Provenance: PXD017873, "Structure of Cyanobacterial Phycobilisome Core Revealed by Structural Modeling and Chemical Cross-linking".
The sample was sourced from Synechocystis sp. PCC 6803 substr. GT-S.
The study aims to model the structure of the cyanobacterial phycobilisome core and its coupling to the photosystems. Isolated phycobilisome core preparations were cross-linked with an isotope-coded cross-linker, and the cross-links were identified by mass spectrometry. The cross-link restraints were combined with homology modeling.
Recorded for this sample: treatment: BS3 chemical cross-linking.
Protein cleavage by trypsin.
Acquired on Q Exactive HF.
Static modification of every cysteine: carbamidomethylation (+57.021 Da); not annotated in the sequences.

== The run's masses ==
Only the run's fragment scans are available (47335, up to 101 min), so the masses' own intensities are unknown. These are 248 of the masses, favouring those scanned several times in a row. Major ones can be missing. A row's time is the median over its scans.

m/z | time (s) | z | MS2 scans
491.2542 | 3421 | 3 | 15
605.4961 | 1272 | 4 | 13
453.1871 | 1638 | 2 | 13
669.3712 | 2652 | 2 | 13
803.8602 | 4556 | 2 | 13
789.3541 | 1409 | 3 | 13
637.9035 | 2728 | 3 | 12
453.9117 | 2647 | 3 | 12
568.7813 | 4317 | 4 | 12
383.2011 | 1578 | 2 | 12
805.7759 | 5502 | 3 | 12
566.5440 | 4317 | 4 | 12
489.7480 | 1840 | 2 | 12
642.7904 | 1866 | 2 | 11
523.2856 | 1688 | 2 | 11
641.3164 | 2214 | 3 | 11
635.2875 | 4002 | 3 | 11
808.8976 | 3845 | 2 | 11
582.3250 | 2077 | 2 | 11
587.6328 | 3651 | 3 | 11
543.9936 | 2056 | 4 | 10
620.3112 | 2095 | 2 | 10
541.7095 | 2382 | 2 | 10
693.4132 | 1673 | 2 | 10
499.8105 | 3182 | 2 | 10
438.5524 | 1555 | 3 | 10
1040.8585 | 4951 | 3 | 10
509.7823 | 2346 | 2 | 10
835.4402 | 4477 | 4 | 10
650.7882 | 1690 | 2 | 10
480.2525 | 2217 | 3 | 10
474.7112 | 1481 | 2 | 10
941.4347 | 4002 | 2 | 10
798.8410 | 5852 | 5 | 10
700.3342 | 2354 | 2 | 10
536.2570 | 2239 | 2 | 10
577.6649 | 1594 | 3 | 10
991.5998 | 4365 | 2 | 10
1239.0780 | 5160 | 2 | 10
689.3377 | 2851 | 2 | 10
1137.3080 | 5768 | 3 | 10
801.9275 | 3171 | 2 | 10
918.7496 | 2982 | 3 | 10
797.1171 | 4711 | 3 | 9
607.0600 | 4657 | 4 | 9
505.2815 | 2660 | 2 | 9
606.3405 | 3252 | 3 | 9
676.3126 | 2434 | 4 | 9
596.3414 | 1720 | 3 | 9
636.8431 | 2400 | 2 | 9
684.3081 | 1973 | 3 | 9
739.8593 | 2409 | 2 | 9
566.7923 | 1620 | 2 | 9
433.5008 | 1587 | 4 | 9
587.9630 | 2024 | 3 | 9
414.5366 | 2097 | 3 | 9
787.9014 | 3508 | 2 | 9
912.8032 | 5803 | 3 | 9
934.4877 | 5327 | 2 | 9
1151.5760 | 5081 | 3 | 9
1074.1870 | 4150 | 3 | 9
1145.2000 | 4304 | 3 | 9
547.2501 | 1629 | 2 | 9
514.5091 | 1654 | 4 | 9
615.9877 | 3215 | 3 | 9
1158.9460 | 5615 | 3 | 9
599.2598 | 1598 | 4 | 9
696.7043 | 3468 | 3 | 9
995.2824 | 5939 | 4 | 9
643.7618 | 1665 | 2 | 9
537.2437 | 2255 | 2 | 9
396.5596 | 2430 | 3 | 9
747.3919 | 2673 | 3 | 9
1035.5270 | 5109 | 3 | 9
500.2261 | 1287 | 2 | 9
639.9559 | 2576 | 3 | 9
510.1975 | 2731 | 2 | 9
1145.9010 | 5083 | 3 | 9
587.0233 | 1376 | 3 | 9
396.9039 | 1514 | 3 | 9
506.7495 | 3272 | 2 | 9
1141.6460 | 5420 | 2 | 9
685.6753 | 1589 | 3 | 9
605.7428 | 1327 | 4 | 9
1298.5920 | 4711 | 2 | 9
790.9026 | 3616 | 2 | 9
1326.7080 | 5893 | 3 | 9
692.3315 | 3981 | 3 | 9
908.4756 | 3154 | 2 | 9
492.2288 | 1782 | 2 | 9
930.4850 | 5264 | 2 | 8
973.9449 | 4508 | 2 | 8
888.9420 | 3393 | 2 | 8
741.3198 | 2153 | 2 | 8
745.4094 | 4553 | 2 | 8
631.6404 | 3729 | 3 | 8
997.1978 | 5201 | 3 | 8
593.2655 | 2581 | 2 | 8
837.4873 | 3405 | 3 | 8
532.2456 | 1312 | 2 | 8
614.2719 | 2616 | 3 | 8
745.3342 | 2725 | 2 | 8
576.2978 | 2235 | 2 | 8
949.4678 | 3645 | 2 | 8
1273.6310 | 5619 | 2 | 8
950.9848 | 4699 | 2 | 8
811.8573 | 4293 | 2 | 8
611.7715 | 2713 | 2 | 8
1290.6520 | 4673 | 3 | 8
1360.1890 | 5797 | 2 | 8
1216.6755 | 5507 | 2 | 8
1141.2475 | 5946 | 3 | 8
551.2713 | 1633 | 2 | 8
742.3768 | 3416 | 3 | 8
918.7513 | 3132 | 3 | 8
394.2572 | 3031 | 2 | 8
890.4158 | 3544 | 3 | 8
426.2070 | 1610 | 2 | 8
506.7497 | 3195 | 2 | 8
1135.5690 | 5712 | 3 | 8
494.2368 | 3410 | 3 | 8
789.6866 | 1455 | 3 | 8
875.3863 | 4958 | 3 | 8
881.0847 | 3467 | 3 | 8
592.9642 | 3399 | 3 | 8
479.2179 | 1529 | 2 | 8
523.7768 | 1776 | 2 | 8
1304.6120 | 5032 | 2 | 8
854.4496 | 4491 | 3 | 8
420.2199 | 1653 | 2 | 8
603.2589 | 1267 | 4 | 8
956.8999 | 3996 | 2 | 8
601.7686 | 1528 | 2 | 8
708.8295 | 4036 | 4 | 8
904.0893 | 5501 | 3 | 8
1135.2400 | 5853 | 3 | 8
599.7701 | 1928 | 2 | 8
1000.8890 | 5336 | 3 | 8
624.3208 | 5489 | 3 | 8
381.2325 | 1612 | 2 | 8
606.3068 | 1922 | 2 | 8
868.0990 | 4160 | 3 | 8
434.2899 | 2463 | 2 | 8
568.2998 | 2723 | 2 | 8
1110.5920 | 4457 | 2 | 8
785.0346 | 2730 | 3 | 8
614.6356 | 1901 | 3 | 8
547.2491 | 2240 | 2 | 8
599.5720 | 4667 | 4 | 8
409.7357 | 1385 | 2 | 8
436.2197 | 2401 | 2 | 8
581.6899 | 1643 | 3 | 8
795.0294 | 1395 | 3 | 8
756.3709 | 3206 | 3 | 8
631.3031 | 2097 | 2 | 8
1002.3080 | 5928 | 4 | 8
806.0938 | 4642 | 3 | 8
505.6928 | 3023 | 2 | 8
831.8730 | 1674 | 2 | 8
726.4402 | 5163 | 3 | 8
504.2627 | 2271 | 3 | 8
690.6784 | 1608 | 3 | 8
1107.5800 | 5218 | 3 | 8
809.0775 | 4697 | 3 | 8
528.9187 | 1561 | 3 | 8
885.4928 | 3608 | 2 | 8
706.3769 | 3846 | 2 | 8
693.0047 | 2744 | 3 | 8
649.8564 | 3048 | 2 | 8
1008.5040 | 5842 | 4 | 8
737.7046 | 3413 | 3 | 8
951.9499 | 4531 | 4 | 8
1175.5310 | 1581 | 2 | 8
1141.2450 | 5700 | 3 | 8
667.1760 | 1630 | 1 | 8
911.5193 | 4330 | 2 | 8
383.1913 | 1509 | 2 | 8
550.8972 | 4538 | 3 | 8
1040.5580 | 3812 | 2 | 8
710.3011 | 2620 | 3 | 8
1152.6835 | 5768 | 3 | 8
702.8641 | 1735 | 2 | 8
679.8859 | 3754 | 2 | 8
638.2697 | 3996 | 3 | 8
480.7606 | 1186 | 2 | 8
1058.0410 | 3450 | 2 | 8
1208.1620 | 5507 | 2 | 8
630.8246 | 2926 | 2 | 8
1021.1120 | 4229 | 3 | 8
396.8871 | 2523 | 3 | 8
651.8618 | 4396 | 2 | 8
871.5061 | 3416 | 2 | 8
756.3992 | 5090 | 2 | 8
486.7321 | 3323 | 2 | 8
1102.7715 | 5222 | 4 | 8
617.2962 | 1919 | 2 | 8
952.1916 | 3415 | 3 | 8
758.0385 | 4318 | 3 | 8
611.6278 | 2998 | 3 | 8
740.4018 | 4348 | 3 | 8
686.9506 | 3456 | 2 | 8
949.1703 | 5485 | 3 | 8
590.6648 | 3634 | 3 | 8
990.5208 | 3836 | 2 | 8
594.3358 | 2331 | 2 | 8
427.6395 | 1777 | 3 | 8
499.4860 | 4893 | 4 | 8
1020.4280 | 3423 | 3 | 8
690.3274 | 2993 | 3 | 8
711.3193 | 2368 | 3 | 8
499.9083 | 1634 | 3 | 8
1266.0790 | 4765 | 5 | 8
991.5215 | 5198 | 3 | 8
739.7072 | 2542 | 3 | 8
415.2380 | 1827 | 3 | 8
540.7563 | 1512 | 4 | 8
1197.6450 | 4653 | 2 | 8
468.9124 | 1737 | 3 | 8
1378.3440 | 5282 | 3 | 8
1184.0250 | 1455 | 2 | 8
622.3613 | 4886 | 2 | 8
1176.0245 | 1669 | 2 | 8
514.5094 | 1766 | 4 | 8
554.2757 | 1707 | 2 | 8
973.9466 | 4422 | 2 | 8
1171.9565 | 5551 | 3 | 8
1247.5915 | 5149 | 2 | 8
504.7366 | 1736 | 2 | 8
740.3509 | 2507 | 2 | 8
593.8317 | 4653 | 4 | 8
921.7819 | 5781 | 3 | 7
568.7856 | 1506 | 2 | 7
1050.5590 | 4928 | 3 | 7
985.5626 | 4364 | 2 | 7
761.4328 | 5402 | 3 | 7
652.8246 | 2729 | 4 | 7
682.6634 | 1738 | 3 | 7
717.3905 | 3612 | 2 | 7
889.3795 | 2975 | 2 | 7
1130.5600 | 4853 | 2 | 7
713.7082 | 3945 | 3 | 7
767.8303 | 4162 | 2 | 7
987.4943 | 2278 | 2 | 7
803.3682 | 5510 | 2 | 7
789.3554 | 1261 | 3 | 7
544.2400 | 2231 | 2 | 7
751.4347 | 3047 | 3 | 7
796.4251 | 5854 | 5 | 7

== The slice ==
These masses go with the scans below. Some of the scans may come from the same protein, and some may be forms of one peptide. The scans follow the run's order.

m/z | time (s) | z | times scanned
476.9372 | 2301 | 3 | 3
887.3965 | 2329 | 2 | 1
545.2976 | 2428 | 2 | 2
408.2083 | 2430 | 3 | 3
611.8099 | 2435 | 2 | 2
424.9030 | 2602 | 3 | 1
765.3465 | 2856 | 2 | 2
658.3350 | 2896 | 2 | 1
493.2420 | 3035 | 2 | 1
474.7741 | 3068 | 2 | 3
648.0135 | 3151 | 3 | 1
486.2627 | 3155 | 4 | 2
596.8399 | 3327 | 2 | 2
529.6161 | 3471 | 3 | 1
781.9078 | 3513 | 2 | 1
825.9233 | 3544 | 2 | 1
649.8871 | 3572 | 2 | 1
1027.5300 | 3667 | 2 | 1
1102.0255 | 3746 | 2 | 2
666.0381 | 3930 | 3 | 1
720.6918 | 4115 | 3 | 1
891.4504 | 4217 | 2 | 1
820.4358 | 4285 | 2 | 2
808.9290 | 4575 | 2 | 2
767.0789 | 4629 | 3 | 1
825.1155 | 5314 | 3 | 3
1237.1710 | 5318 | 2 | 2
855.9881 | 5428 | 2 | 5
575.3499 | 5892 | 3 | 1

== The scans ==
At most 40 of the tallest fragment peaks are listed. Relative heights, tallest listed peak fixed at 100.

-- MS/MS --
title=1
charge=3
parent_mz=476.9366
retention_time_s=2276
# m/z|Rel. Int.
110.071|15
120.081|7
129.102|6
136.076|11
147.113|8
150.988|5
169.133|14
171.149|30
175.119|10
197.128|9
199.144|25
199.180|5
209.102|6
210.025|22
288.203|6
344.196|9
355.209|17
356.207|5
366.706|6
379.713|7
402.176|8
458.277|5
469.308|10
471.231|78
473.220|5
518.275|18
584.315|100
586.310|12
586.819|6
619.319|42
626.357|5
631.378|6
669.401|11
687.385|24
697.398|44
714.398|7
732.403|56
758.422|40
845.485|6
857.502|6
Proposed peptides:
#1 RAGADLILTYHAK	99%
Fragment matches: 110.07 immonium H | 129.10 y1-H2O | 136.08 immonium Y | 147.11 y1 | 209.10 internal-HA | 355.21 y3 | 356.21 b4 | 366.71 y6++ | 402.18 internal-TYH | 471.23 b5 | 518.28 y4 | 584.32 b6 | 619.32 y5 | 669.40 a7 | 697.40 b7 | 714.40 y6-H2O | 732.40 y6 | 845.49 y7

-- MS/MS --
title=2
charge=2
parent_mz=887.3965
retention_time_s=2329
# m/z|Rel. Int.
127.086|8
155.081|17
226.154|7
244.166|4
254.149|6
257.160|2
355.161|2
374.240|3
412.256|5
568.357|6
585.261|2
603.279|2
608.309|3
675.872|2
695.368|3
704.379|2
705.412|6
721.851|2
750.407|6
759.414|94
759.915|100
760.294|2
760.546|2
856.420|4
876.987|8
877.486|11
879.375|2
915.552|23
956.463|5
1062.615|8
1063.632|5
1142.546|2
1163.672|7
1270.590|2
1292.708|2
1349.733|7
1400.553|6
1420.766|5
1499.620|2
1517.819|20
Proposed peptides:
#1 DTDATGAWHDCGIVQK	90%
Fragment matches: 257.16 y2-H2O | 374.24 y3 | 704.38 y6 | 721.85 y13++ | 956.46 y8 | 1142.55 y9 | 1270.59 y11 | 1400.55 b13 | 1499.62 b14
Further peaks fit a co-eluting peptide: GPVPAGETFPIHRPAPK, charge 2, m/z 885.98; its peaks: 155.08 b2 | 244.17 y2 | 254.15 b3 | 412.26 y4 | 568.36 y5 | 608.31 b7 | 705.41 y6 | 856.42 b9 | 915.55 y8 | 1062.62 y9 | 1163.67 y10 | 1292.71 y11 | 1349.73 y12 | 1420.77 y13 | 1517.82 y14

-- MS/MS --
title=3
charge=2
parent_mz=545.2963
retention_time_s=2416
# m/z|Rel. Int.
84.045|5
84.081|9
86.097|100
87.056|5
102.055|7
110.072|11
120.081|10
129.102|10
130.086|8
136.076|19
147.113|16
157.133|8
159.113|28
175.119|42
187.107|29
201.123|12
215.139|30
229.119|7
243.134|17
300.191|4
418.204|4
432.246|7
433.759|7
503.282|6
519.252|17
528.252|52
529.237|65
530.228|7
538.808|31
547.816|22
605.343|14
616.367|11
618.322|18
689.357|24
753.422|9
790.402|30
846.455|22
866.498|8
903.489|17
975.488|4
Proposed peptides:
#1 SVLTAVTENR	99%
Fragment matches: 84.05 immonium E-H2O | 86.10 immonium L/I | 87.06 immonium N | 102.06 immonium E | 159.11 a2 | 175.12 y1 | 187.11 b2 | 201.12 internal-VT | 215.14 internal-LT | 300.19 b3 | 418.20 y3 | 519.25 y4 | 618.32 y5 | 689.36 y6 | 790.40 y7 | 903.49 y8

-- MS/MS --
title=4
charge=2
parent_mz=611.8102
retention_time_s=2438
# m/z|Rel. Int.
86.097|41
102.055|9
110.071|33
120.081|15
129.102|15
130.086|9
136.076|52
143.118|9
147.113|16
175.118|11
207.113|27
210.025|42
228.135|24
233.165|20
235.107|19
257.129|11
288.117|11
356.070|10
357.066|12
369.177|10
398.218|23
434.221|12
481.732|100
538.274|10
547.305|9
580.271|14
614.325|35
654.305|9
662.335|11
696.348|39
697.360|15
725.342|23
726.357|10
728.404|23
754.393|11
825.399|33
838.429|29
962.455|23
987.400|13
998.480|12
Proposed peptides:
#1 FLHYDISAEK	99%
Fragment matches: 86.10 immonium L/I | 102.06 immonium E | 110.07 immonium H | 120.08 immonium F | 129.10 y1-H2O | 130.09 y1-NH3 | 136.08 immonium Y | 147.11 y1 | 233.17 a2 | 288.12 internal-SAE | 398.22 b3 | 434.22 y4 | 481.73 y8++ | 538.27 y9++ | 547.31 y5 | 662.34 y6 | 825.40 y7 | 962.46 y8

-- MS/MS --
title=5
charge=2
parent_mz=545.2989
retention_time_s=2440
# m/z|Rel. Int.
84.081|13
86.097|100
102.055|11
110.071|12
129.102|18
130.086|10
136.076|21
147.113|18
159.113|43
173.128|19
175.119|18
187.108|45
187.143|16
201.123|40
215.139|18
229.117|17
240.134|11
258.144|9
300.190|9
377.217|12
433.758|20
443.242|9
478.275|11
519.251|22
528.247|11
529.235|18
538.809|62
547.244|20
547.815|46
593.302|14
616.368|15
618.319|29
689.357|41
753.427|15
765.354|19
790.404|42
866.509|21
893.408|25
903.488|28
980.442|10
Same precursor as scan 3 and at about the same time. Shared peaks include that scan's b2, b3, y1, y4, y5, y6, y7 and y8.
Proposed peptides:
#1 SVLTAVTENR	99%
Fragment matches: 86.10 immonium L/I | 102.06 immonium E | 159.11 a2 | 173.13 internal-VT-CO | 175.12 y1 | 187.11 b2 | 187.14 internal-LT-CO | 201.12 internal-VT | 215.14 internal-LT | 300.19 b3 | 443.24 y8-H2O++ | 519.25 y4 | 618.32 y5 | 689.36 y6 | 790.40 y7 | 903.49 y8

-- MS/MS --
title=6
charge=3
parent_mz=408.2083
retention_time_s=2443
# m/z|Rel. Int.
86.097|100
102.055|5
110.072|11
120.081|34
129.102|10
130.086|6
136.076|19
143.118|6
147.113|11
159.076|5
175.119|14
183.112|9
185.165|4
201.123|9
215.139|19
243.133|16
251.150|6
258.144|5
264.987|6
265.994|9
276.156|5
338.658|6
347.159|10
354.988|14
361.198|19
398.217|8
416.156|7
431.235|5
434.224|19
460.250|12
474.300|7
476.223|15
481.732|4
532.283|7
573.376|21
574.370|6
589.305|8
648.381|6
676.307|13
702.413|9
The same neutral mass as scan 4, in a different charge state and at about the same time. Shared peaks include scan 4's b3, y1, y4 and y8++.
Proposed peptides:
#1 FLHYDISAEK	99%
Fragment matches: 86.10 immonium L/I | 102.06 immonium E | 110.07 immonium H | 120.08 immonium F | 129.10 y1-H2O | 130.09 y1-NH3 | 136.08 immonium Y | 147.11 y1 | 159.08 internal-SA | 183.11 internal-IS-H2O | 201.12 internal-IS | 251.15 internal-LH | 258.14 y2-H2O | 276.16 y2 | 338.66 b5++ | 398.22 b3 | 416.16 internal-HYD | 434.22 y4 | 481.73 y8++ | 676.31 b5

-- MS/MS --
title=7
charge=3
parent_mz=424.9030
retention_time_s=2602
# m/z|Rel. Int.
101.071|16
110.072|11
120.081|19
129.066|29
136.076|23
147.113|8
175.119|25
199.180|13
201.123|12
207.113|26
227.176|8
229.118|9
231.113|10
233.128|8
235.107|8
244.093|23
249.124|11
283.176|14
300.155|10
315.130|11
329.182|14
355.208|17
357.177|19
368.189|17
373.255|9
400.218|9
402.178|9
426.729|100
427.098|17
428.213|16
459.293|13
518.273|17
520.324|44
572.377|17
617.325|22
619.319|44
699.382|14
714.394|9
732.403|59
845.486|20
Against scan 1, the neutral mass is about 156.10 Da lighter. Shared peaks include that scan's y1, y3, y4, y5, y6 and y7. Moved by the same mass: that scan's b5 to 315.13 (b4 here), b6 to 428.21 (b5 here).
Proposed peptides:
#1 AGADLILTYHAK	99%
Fragment matches: 101.07 a2 | 110.07 immonium H | 129.07 b2 | 136.08 immonium Y | 147.11 y1 | 201.12 y2-NH3 | 244.09 internal-GAD | 300.16 internal-ADL | 315.13 b4 | 355.21 y3 | 357.18 internal-GADL | 400.22 a5 | 402.18 internal-TYH | 428.21 b5 | 518.27 y4 | 619.32 y5 | 714.39 y6-H2O | 732.40 y6 | 845.49 y7

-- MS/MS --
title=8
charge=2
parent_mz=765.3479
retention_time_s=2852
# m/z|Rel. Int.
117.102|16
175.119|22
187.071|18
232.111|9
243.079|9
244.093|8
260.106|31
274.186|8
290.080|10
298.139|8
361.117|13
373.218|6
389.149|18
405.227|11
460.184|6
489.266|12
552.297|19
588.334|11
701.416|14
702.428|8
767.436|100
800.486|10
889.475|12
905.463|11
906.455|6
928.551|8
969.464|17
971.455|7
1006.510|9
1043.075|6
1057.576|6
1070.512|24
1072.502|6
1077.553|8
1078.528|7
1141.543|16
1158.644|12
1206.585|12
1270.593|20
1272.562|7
Proposed peptides:
#1 VCEATGM[Oxidation]NVFMVR	99%
Fragment matches: 175.12 y1 | 232.11 a2 | 260.11 b2 | 274.19 y2 | 361.12 internal-CEA | 389.15 b3 | 405.23 y3 | 460.18 b4 | 552.30 y4 | 905.46 y8-CH4SO | 969.46 y8 | 1006.51 y9-CH4SO | 1070.51 y9 | 1077.55 y10-CH4SO | 1141.54 y10 | 1206.59 y11-CH4SO | 1270.59 y11

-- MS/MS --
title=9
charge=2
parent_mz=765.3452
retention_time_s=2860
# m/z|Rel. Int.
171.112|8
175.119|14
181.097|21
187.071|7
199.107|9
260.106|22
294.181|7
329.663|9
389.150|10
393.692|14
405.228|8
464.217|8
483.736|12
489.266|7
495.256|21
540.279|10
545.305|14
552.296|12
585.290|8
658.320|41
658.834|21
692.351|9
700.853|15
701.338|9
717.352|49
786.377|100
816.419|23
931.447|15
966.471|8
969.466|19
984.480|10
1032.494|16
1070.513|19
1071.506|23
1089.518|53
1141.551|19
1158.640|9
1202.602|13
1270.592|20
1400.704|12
Same precursor as scan 8 and at about the same time. Recurring here: scan 8's b3, y1, y3, y4, y8, y9, y10 and y11.
Proposed peptides:
#1 VCEATGM[Oxidation]NVFMVR	90%
Fragment matches: 175.12 y1 | 260.11 b2 | 389.15 b3 | 405.23 y3 | 552.30 y4 | 969.47 y8 | 1070.51 y9 | 1141.55 y10 | 1270.59 y11

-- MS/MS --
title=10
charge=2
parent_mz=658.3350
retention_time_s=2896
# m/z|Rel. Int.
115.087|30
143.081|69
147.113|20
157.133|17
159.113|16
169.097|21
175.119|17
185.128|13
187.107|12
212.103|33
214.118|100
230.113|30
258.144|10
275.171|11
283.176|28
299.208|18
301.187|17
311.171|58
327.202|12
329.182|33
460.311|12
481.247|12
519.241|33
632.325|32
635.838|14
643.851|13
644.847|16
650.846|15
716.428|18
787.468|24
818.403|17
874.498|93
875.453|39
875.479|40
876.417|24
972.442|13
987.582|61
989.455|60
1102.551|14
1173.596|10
Proposed peptides:
#1 AAALNGWIDEQK	99%
Fragment matches: 115.09 a2 | 143.08 b2 | 147.11 y1 | 214.12 b3 | 258.14 y2-NH3 | 275.17 y2 | 299.21 a4 | 327.20 b4 | 519.24 y4 | 632.33 y5 | 818.40 y6 | 972.44 y8-NH3 | 1102.55 y9 | 1173.60 y10
Further peaks fit a co-eluting peptide: AASVISANAATIVK, charge 2, m/z 658.38; its peaks: 230.11 b3 | 329.18 b4 | 460.31 y4 | 716.43 y7 | 787.47 y8 | 874.50 y9 | 987.58 y10

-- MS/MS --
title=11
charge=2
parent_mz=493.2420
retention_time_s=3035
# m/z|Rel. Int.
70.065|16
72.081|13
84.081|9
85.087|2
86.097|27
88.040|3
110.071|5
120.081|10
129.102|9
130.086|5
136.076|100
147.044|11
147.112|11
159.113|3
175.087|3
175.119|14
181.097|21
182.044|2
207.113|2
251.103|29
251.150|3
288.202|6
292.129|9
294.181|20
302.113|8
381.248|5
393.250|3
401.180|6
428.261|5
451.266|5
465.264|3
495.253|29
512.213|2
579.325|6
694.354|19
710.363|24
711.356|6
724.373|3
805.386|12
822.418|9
Proposed peptides:
#1 YQDWVFK	99%
Fragment matches: 72.08 immonium V | 84.08 immonium K-NH3 | 88.04 immonium D | 120.08 immonium F | 129.10 y1-H2O | 130.09 y1-NH3 | 136.08 immonium Y | 147.11 y1 | 292.13 b2 | 294.18 y2 | 302.11 internal-DW | 393.25 y3 | 401.18 internal-DWV | 579.33 y4 | 694.35 y5 | 805.39 y6-NH3 | 822.42 y6

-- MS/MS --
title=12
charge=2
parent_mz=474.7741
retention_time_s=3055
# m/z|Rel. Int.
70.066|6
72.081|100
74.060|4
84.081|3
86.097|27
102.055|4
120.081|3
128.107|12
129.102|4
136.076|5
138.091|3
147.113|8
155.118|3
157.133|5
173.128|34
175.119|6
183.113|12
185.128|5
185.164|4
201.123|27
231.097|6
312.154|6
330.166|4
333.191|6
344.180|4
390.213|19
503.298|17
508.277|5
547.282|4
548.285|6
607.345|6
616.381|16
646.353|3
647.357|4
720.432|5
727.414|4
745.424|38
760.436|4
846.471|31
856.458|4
Proposed peptides:
#1 EVIVDFVK	98%
Fragment matches: 72.08 immonium V | 84.08 immonium K-NH3 | 86.10 immonium L/I | 102.06 a1 | 120.08 immonium F | 129.10 y1-H2O | 147.11 y1 | 201.12 a2 | 508.28 y4 | 607.35 y5 | 720.43 y6
Further peaks fit a co-eluting peptide: VTEILGWK, charge 2, m/z 473.27; its peaks: 330.17 b3 | 333.19 y2 | 390.21 y3 | 503.30 y4 | 616.38 y5 | 745.42 y6 | 846.47 y7

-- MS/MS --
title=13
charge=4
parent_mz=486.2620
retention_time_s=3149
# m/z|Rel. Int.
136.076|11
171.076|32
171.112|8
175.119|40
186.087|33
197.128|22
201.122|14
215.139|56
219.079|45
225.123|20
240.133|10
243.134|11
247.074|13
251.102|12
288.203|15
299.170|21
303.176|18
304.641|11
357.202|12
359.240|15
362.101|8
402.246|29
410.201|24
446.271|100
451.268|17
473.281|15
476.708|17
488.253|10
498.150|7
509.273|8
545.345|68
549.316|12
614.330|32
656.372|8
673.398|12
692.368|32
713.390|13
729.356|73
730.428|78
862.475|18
Proposed peptides:
#1 ISVATHALHYGTAAFGGLR	90%
Fragment matches: 136.08 immonium Y | 175.12 y1 | 201.12 b2 | 288.20 y2 | 402.25 y4 | 549.32 y5

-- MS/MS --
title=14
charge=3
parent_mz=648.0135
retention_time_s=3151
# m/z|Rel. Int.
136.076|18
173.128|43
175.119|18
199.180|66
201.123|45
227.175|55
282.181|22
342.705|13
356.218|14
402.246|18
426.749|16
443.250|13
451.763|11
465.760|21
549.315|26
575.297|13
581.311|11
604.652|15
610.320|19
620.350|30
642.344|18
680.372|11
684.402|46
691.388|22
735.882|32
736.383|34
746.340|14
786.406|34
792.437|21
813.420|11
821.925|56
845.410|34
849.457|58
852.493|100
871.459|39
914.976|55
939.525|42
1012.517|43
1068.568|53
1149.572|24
Same neutral mass as scan 13, in a different charge state and at about the same time. Recurring here: that scan's b2, y1, y4 and y5.
Proposed peptides:
#1 ISVATHALHYGTAAFGGLR	99%
Fragment matches: 136.08 immonium Y | 173.13 a2 | 175.12 y1 | 201.12 b2 | 282.18 b3-H2O | 402.25 y4 | 465.76 b9++ | 549.32 y5 | 575.30 y11++ | 581.31 y17+++ | 610.32 y18+++ | 620.35 y6 | 642.34 prec-NH3+++ | 680.37 b7 | 691.39 y7 | 735.88 y14++ | 736.38 y14++ iso1 | 786.41 y15++ | 792.44 y8 | 821.93 y16++ | 849.46 y9 | 871.46 y17++ | 914.98 y18++ | 1012.52 y10 | 1149.57 y11
Further peaks fit a co-eluting peptide: LLESPAPGIIER, charge 2, m/z 647.87; its peaks: 227.18 b2 | 356.22 b3 | 443.25 b4 | 684.40 y6 | 852.49 y8 | 939.53 y9 | 1068.57 y10

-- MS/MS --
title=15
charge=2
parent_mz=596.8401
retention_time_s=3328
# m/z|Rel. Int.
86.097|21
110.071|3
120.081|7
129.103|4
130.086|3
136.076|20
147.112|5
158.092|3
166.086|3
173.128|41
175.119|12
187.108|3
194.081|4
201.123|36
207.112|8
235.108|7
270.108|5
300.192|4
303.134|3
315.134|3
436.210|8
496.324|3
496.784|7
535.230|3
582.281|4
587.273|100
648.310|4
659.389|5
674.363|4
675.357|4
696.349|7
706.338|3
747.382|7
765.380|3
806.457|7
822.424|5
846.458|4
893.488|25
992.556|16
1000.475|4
Proposed peptides:
#1 SLVSFYHLVK	99%
Fragment matches: 86.10 immonium L/I | 110.07 immonium H | 120.08 immonium F | 129.10 y1-H2O | 130.09 y1-NH3 | 136.08 immonium Y | 147.11 y1 | 173.13 a2 | 187.11 internal-VS | 201.12 b2 | 207.11 internal-SF-CO | 235.11 internal-SF | 300.19 b3 | 496.32 y4 | 496.78 y8++ | 535.23 internal-SFYH | 659.39 y5 | 806.46 y6 | 893.49 y7 | 992.56 y8

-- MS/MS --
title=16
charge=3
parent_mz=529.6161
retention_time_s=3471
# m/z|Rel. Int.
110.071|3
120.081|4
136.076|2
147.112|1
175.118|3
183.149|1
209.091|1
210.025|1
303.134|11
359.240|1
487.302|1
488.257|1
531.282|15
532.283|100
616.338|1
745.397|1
Proposed peptides:
#1 FFLHISPEEQLAR	90%
Fragment matches: 110.07 immonium H | 120.08 immonium F | 175.12 y1 | 359.24 y3 | 487.30 y4 | 616.34 y5 | 745.40 b6

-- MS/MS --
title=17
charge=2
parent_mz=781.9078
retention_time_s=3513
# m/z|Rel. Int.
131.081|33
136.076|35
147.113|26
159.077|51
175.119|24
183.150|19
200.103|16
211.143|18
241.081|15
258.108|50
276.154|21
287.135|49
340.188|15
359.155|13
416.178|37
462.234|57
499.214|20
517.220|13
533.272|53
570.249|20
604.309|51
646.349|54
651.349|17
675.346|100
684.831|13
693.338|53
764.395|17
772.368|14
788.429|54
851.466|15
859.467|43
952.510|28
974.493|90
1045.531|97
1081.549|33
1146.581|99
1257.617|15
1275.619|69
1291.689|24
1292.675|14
Proposed peptides:
#1 [Carbamyl]-VEGFAREKEWLR	30%
#2 something unlisted	70%
Fragment matches: 175.12 y1 | 646.35 y10++ | 1257.62 b10-H2O | 1275.62 b10 | 1291.69 y10

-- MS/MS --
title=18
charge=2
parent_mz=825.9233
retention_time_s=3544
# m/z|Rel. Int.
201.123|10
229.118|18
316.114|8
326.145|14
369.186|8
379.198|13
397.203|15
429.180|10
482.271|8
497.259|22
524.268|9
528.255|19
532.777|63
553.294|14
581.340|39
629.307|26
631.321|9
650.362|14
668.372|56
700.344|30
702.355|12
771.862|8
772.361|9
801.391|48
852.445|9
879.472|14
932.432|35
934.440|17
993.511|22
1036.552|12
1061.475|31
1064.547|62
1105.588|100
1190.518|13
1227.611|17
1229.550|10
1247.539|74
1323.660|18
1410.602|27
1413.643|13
Proposed peptides:
#1 EVVSMPGVYQLSVDK	90%
Fragment matches: 201.12 a2 | 229.12 b2 | 553.29 y10++ | 852.45 y7 | 1105.59 y10 | 1323.66 y12

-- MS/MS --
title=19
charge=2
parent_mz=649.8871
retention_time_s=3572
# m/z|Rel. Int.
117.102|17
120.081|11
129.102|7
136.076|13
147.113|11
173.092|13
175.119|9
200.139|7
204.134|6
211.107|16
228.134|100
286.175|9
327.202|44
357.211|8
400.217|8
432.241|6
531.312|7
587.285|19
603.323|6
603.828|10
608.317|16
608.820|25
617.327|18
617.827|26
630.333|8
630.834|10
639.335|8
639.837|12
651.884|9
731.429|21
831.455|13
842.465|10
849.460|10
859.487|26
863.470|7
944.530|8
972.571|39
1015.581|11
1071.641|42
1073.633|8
Proposed peptides:
#1 VQVIQTVVDAVK	99%
Fragment matches: 129.10 y1-H2O | 147.11 y1 | 200.14 a2 | 211.11 b2-NH3 | 228.13 b2 | 327.20 b3 | 357.21 y7-H2O++ | 432.24 y4 | 531.31 y5 | 731.43 y7 | 842.47 y8-NH3 | 859.49 y8 | 972.57 y9 | 1071.64 y10

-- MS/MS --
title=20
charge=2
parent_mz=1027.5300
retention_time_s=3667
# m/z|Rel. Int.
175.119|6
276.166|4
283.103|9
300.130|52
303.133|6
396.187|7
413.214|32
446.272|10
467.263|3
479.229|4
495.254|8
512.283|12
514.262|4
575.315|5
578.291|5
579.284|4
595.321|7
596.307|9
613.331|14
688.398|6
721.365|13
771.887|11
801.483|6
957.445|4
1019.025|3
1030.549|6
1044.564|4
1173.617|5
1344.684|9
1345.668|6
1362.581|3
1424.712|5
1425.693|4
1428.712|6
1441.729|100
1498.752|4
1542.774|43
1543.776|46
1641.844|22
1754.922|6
Proposed peptides:
#1 NGQIVTPGNEQDILEGITR	99%
Fragment matches: 175.12 y1 | 276.17 y2 | 283.10 b3-NH3 | 300.13 b3 | 396.19 b4-NH3 | 413.21 b4 | 446.27 y4 | 495.25 b5-NH3 | 512.28 b5 | 575.32 y5 | 595.32 b6-H2O | 596.31 b6-NH3 | 613.33 b6 | 688.40 y6 | 721.37 y13++ | 771.89 y14++ | 801.48 y7 | 1019.03 prec-NH3++ | 1044.56 y9 | 1173.62 y10 | 1344.68 y12 | 1424.71 y13-NH3 | 1441.73 y13 | 1542.77 y14 | 1543.78 y14 iso1 | 1641.84 y15 | 1754.92 y16

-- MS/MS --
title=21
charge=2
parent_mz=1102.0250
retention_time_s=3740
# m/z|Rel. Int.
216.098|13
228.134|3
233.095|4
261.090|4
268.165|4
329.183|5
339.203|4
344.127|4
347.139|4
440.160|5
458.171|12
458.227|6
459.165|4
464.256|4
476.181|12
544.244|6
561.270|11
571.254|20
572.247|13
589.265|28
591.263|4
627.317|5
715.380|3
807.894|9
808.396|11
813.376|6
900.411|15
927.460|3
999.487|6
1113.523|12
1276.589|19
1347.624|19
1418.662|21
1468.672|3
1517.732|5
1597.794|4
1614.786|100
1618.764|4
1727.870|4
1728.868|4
Proposed peptides:
#1 EMTNLPVAAYNVSGEYSMVK	99%
Fragment matches: 216.10 internal-TN | 228.13 internal-NL | 233.10 a2 | 261.09 b2 | 268.17 internal-PVA | 329.18 internal-TNL | 339.20 internal-PVAA | 344.13 b3-H2O | 347.14 internal-MTN | 458.17 b4-H2O | 464.26 y4 | 476.18 b4 | 561.27 a5 | 571.25 b5-H2O | 589.27 b5 | 627.32 y5 | 807.89 y15++ | 808.40 y15++ iso1 | 813.38 y7 | 900.41 y8 | 927.46 b9 | 999.49 y9 | 1113.52 y10 | 1276.59 y11 | 1347.62 y12 | 1418.66 y13 | 1517.73 y14 | 1614.79 y15 | 1727.87 y16 | 1728.87 y16 iso1

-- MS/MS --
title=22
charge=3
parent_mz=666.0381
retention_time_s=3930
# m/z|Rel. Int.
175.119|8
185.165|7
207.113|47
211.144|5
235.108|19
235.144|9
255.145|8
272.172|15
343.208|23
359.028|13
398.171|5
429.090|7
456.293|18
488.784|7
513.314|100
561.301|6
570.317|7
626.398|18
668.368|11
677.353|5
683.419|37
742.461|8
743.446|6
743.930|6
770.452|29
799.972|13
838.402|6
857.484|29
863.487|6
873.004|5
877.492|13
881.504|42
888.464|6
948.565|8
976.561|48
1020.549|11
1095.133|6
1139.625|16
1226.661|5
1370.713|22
Proposed peptides:
#1 SFYIRPLVYSSGLGIAPR	99%
Fragment matches: 175.12 y1 | 207.11 a2 | 211.14 internal-PL | 235.11 b2 | 255.15 y2-NH3 | 272.17 y2 | 343.21 y3 | 398.17 b3 | 456.29 y4 | 488.78 b8++ | 513.31 y5 | 570.32 b9++ | 626.40 y6 | 683.42 y7 | 770.45 y8 | 799.97 y15++ | 857.48 y9 | 877.49 b7 | 881.50 y16++ | 948.57 a8 | 976.56 b8 | 1020.55 y10 | 1139.63 b9 | 1226.66 b10 | 1370.71 b12

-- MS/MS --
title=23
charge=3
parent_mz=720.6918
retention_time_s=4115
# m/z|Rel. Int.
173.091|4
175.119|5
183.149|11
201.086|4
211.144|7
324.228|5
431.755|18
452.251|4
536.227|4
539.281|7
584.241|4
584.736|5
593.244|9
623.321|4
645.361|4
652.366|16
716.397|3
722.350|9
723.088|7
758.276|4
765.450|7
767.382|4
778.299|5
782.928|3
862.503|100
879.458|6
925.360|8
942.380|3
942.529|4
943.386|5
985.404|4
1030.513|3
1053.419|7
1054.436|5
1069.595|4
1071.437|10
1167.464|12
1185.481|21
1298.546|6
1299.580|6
Proposed peptides:
#1 EALDDHDFQNIPILSYAAK	99%
Fragment matches: 173.09 a2 | 183.15 internal-IP-CO | 201.09 b2 | 211.14 internal-IP | 324.23 internal-IPI | 431.76 y8++ | 452.25 y4 | 536.23 b9++ | 539.28 y5 | 584.24 b10-H2O++ | 584.74 b10-NH3++ | 593.24 b10++ | 645.36 internal-PILSYA | 652.37 y6 | 765.45 y7 | 778.30 b7-H2O | 862.50 y8 | 925.36 b8-H2O | 943.39 b8 | 1053.42 b9-H2O | 1071.44 b9 | 1167.46 b10-H2O | 1185.48 b10

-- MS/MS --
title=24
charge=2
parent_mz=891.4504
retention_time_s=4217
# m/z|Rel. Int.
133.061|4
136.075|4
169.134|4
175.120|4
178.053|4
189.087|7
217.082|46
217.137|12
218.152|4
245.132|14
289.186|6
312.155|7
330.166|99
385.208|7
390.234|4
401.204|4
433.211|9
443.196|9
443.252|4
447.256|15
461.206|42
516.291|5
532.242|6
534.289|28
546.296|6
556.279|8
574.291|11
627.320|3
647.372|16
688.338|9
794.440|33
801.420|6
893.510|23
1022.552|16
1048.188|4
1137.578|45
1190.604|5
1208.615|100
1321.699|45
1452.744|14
Proposed peptides:
#1 SELMIADEVFLSGTAAK	99%
Fragment matches: 189.09 a2 | 217.08 b2 | 217.14 internal-LM-CO | 218.15 y2 | 245.13 internal-LM | 289.19 y3 | 312.16 b3-H2O | 330.17 b3 | 390.23 y4 | 433.21 a4 | 443.20 b4-H2O | 447.26 y5 | 461.21 b4 | 534.29 y6 | 546.30 a5 | 556.28 b5-H2O | 574.29 b5 | 627.32 b6-H2O | 647.37 y7 | 794.44 y8 | 893.51 y9 | 1022.55 y10 | 1137.58 y11 | 1190.60 y12-H2O | 1208.62 y12 | 1321.70 y13 | 1452.74 y14

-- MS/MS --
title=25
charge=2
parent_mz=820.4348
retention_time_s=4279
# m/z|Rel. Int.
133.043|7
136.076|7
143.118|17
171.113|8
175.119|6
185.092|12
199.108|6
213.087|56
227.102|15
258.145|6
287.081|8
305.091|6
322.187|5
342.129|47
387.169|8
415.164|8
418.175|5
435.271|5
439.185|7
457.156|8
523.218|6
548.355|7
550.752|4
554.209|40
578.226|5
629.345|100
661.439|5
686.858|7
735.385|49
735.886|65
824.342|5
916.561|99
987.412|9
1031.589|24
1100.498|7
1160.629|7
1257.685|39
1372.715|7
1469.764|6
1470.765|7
Proposed peptides:
#1 GIPDPEDPGTILLFR	99%
Fragment matches: 143.12 a2 | 171.11 b2 | 175.12 y1 | 185.09 internal-PD-CO | 199.11 internal-PE-CO | 213.09 internal-PD | 227.10 internal-PE | 322.19 y2 | 342.13 internal-DPE | 435.27 y3 | 439.19 internal-PDPE | 457.16 internal-DPED | 548.36 y4 | 554.21 internal-PDPED | 629.35 y11++ | 661.44 y5 | 686.86 y12++ | 735.39 y13++ | 735.89 y13++ iso1 | 916.56 y8 | 1031.59 y9 | 1160.63 y10 | 1257.69 y11 | 1372.72 y12 | 1469.76 y13 | 1470.77 y13 iso1

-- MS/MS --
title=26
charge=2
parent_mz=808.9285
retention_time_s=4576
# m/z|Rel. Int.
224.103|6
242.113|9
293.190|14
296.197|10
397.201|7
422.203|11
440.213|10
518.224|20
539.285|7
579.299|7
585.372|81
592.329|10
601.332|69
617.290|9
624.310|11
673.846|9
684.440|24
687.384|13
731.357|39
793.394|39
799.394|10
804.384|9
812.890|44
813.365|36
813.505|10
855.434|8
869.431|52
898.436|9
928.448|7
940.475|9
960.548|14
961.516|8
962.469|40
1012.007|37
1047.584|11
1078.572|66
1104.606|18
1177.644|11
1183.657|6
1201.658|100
Proposed peptides:
#1 ENPVVPSVYWIWK	90%
Fragment matches: 422.20 b4-H2O | 440.21 b4 | 539.29 b5 | 687.38 y11++ | 1078.57 y8 | 1177.64 y9

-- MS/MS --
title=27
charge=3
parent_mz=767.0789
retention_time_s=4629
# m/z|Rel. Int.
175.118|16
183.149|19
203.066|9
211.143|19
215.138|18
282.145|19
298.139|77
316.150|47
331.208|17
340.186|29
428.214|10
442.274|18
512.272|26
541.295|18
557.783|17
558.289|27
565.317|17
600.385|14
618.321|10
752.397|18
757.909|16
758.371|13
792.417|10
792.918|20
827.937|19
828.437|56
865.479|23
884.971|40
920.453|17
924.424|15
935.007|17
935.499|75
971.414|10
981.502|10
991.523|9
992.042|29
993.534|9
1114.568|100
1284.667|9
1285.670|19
Proposed peptides:
#1 DSILTIAADLGIPTCQRPIDK as its M+2 isotope	90%
Fragment matches: 203.07 b2 | 298.14 b3-H2O | 316.15 b3 | 512.27 b5-H2O | 557.78 y9++ | 558.29 y9++ iso1 | 792.42 y14++ | 792.92 y14++ iso1 | 827.94 y15++ | 828.44 y15++ iso1 | 935.01 y17++ | 991.52 y18++ | 1114.57 y9 | 1284.67 y11 | 1285.67 y11 iso1

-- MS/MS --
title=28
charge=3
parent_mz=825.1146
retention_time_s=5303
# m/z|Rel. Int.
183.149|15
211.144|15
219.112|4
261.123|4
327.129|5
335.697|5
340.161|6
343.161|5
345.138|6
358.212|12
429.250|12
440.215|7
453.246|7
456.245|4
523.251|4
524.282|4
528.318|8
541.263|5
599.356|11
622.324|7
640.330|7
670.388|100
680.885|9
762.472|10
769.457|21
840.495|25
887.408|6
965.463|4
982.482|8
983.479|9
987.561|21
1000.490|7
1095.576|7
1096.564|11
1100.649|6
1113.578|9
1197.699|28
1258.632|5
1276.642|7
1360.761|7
Proposed peptides:
#1 ENTLTVNDLIYPLFAVPGNAIAK	90%
Fragment matches: 183.15 internal-PL-CO | 211.14 internal-PL | 219.11 internal-FA | 261.12 internal-YP | 327.13 b3-H2O | 335.70 y7++ | 340.16 internal-PGNA | 343.16 internal-NDL | 345.14 b3 | 358.21 internal-PLF | 429.25 internal-PLFA | 440.22 b4-H2O | 453.25 internal-PGNAI | 456.25 internal-NDLI | 524.28 internal-PGNAIA | 528.32 internal-PLFAV | 541.26 b5-H2O | 599.36 y12++ | 640.33 b6-H2O | 670.39 y7 | 680.89 y13++ | 769.46 y8 | 840.50 y9 | 887.41 b8 | 982.48 b9-H2O | 983.48 b9-H2O iso1 | 987.56 y10 | 1000.49 b9 | 1095.58 b10-H2O | 1100.65 y11 | 1113.58 b10 | 1197.70 y12 | 1258.63 b11-H2O | 1276.64 b11 | 1360.76 y13

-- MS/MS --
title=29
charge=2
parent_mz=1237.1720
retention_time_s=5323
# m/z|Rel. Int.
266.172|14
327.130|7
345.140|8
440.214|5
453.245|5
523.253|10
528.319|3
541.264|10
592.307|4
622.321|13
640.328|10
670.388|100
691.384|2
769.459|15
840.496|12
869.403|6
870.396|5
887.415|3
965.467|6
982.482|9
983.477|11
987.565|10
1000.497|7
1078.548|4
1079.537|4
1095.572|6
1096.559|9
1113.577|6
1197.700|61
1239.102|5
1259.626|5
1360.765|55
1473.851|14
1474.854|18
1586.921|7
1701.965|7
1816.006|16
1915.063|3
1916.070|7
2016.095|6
Same neutral mass as scan 28, in a different charge state and at about the same time. Recurring here: that scan's b9, b10, y7, y8, y9, y10, y12 and y13.
Proposed peptides:
#1 ENTLTVNDLIYPLFAVPGNAIAK	99%
Fragment matches: 327.13 b3-H2O | 345.14 b3 | 440.21 b4-H2O | 453.25 internal-PGNAI | 528.32 internal-PLFAV | 541.26 b5-H2O | 640.33 b6-H2O | 670.39 y7 | 769.46 y8 | 840.50 y9 | 869.40 b8-H2O | 870.40 b8-NH3 | 887.42 b8 | 982.48 b9-H2O | 983.48 b9-NH3 | 987.57 y10 | 1000.50 b9 | 1095.57 b10-H2O | 1096.56 b10-NH3 | 1113.58 b10 | 1197.70 y12 | 1259.63 b11-NH3 | 1360.77 y13 | 1473.85 y14 | 1474.85 y14 iso1 | 1586.92 y15 | 1701.97 y16 | 1816.01 y17 | 1915.06 y18

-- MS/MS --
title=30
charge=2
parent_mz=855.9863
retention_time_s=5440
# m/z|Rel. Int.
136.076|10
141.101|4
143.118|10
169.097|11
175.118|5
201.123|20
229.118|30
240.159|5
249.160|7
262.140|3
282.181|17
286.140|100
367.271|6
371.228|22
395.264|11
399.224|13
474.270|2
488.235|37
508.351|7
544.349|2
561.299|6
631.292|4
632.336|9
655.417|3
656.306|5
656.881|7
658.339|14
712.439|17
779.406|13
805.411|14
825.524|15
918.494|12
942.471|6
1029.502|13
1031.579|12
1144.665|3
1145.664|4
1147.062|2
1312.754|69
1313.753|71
Proposed peptides:
#1 DLGIPAIILFGIPEDK	99%
Fragment matches: 141.10 internal-PA-CO | 169.10 internal-PA | 201.12 a2 | 229.12 b2 | 262.14 y2 | 282.18 internal-IPA | 286.14 b3 | 371.23 a4 | 395.26 internal-IPAI | 399.22 b4 | 488.24 y4 | 508.35 internal-PAIIL | 655.42 internal-PAIILF | 656.88 y12++ | 658.34 y6 | 805.41 y7 | 918.49 y8 | 1031.58 y9 | 1144.67 y10 | 1312.75 y12 | 1313.75 y12 iso1

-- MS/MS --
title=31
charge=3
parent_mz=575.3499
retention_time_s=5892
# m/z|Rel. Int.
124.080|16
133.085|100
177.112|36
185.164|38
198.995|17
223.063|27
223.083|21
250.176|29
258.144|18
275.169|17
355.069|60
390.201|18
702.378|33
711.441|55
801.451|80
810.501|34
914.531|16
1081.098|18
Proposed peptides:
#1 VLSQLVAVIVQALDQK	90%
Fragment matches: 185.16 a2 | 258.14 y2-NH3 | 275.17 y2 | 390.20 y3 | 702.38 y6 | 711.44 b7 | 801.45 y7 | 810.50 b8 | 914.53 y8

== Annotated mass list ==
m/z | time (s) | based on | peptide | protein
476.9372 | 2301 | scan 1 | RAGADLILTYHAK | hemB
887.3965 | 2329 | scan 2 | DTDATGAWHDCGIVQK | hemB
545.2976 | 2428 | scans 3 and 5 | SVLTAVTENR | ilvE
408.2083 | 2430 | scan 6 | FLHYDISAEK | ilvE
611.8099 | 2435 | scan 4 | FLHYDISAEK | ilvE
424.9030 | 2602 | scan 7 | AGADLILTYHAK | hemB
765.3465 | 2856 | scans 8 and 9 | VCEATGM[Oxidation]NVFMVR | ilvE
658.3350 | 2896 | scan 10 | AAALNGWIDEQK | hemB
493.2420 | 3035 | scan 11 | YQDWVFK | ilvE
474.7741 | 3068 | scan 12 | EVIVDFVK | ilvE
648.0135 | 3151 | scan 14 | ISVATHALHYGTAAFGGLR | ilvE
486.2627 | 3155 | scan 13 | ISVATHALHYGTAAFGGLR | ilvE
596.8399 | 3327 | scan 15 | SLVSFYHLVK | ndhJ
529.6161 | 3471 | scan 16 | FFLHISPEEQLAR | Slr1363 protein (P73537)
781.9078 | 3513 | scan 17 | [Carbamyl]-VEGFAREKEWLR (only a guess) | Slr1363 protein (P73537), if the peptide is right
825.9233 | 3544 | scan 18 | EVVSMPGVYQLSVDK | hemB
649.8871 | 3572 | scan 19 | VQVIQTVVDAVK | Slr1363 protein (P73537)
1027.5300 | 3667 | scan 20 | NGQIVTPGNEQDILEGITR | ilvE
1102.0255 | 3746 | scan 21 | EMTNLPVAAYNVSGEYSMVK | hemB
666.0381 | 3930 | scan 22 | SFYIRPLVYSSGLGIAPR | ilvE
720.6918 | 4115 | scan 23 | EALDDHDFQNIPILSYAAK | hemB
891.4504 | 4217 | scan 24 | SELMIADEVFLSGTAAK | ilvE
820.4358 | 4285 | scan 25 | GIPDPEDPGTILLFR | ilvE
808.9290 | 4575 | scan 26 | ENPVVPSVYWIWK | ndhJ
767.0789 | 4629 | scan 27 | DSILTIAADLGIPTCQRPIDK as its M+2 isotope | ilvE
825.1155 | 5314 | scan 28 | ENTLTVNDLIYPLFAVPGNAIAK | hemB
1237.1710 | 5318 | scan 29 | ENTLTVNDLIYPLFAVPGNAIAK | hemB
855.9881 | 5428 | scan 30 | DLGIPAIILFGIPEDK | hemB
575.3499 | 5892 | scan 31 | VLSQLVAVIVQALDQK | Slr1363 protein (P73537)

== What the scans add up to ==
- Scans 1, 2, 7, 10, 18, 21, 23, 28, 29 and 30: 9 peptides of Delta-aminolevulinic acid dehydratase (hemB, P77969). These scans cover residues 22-59, 69-100, 180-198, 265-296 and 307-319 of its 327 residues.
- Scans 3, 4, 5, 6, 8, 9, 11, 12, 13, 14, 20, 22, 24, 25 and 27: 11 peptides of Probable branched-chain-amino-acid aminotransferase (ilvE, P54691). These scans cover residues 22-55, 69-78, 81-88, 95-112, 188-257, 281-290 and 294-300 of its 305 residues.
- Scans 15 and 26: 2 peptides of NAD(P)H-quinone oxidoreductase subunit J (ndhJ, P19125). These scans cover residues 85-94 and 114-126 of its 179 residues.
- Scans 16, 19 and 31: 3 peptides of Slr1363 protein (slr1363, P73537). These scans cover residues 222-237, 409-421 and 480-491 of its 500 residues. Scan 17 may belong here too.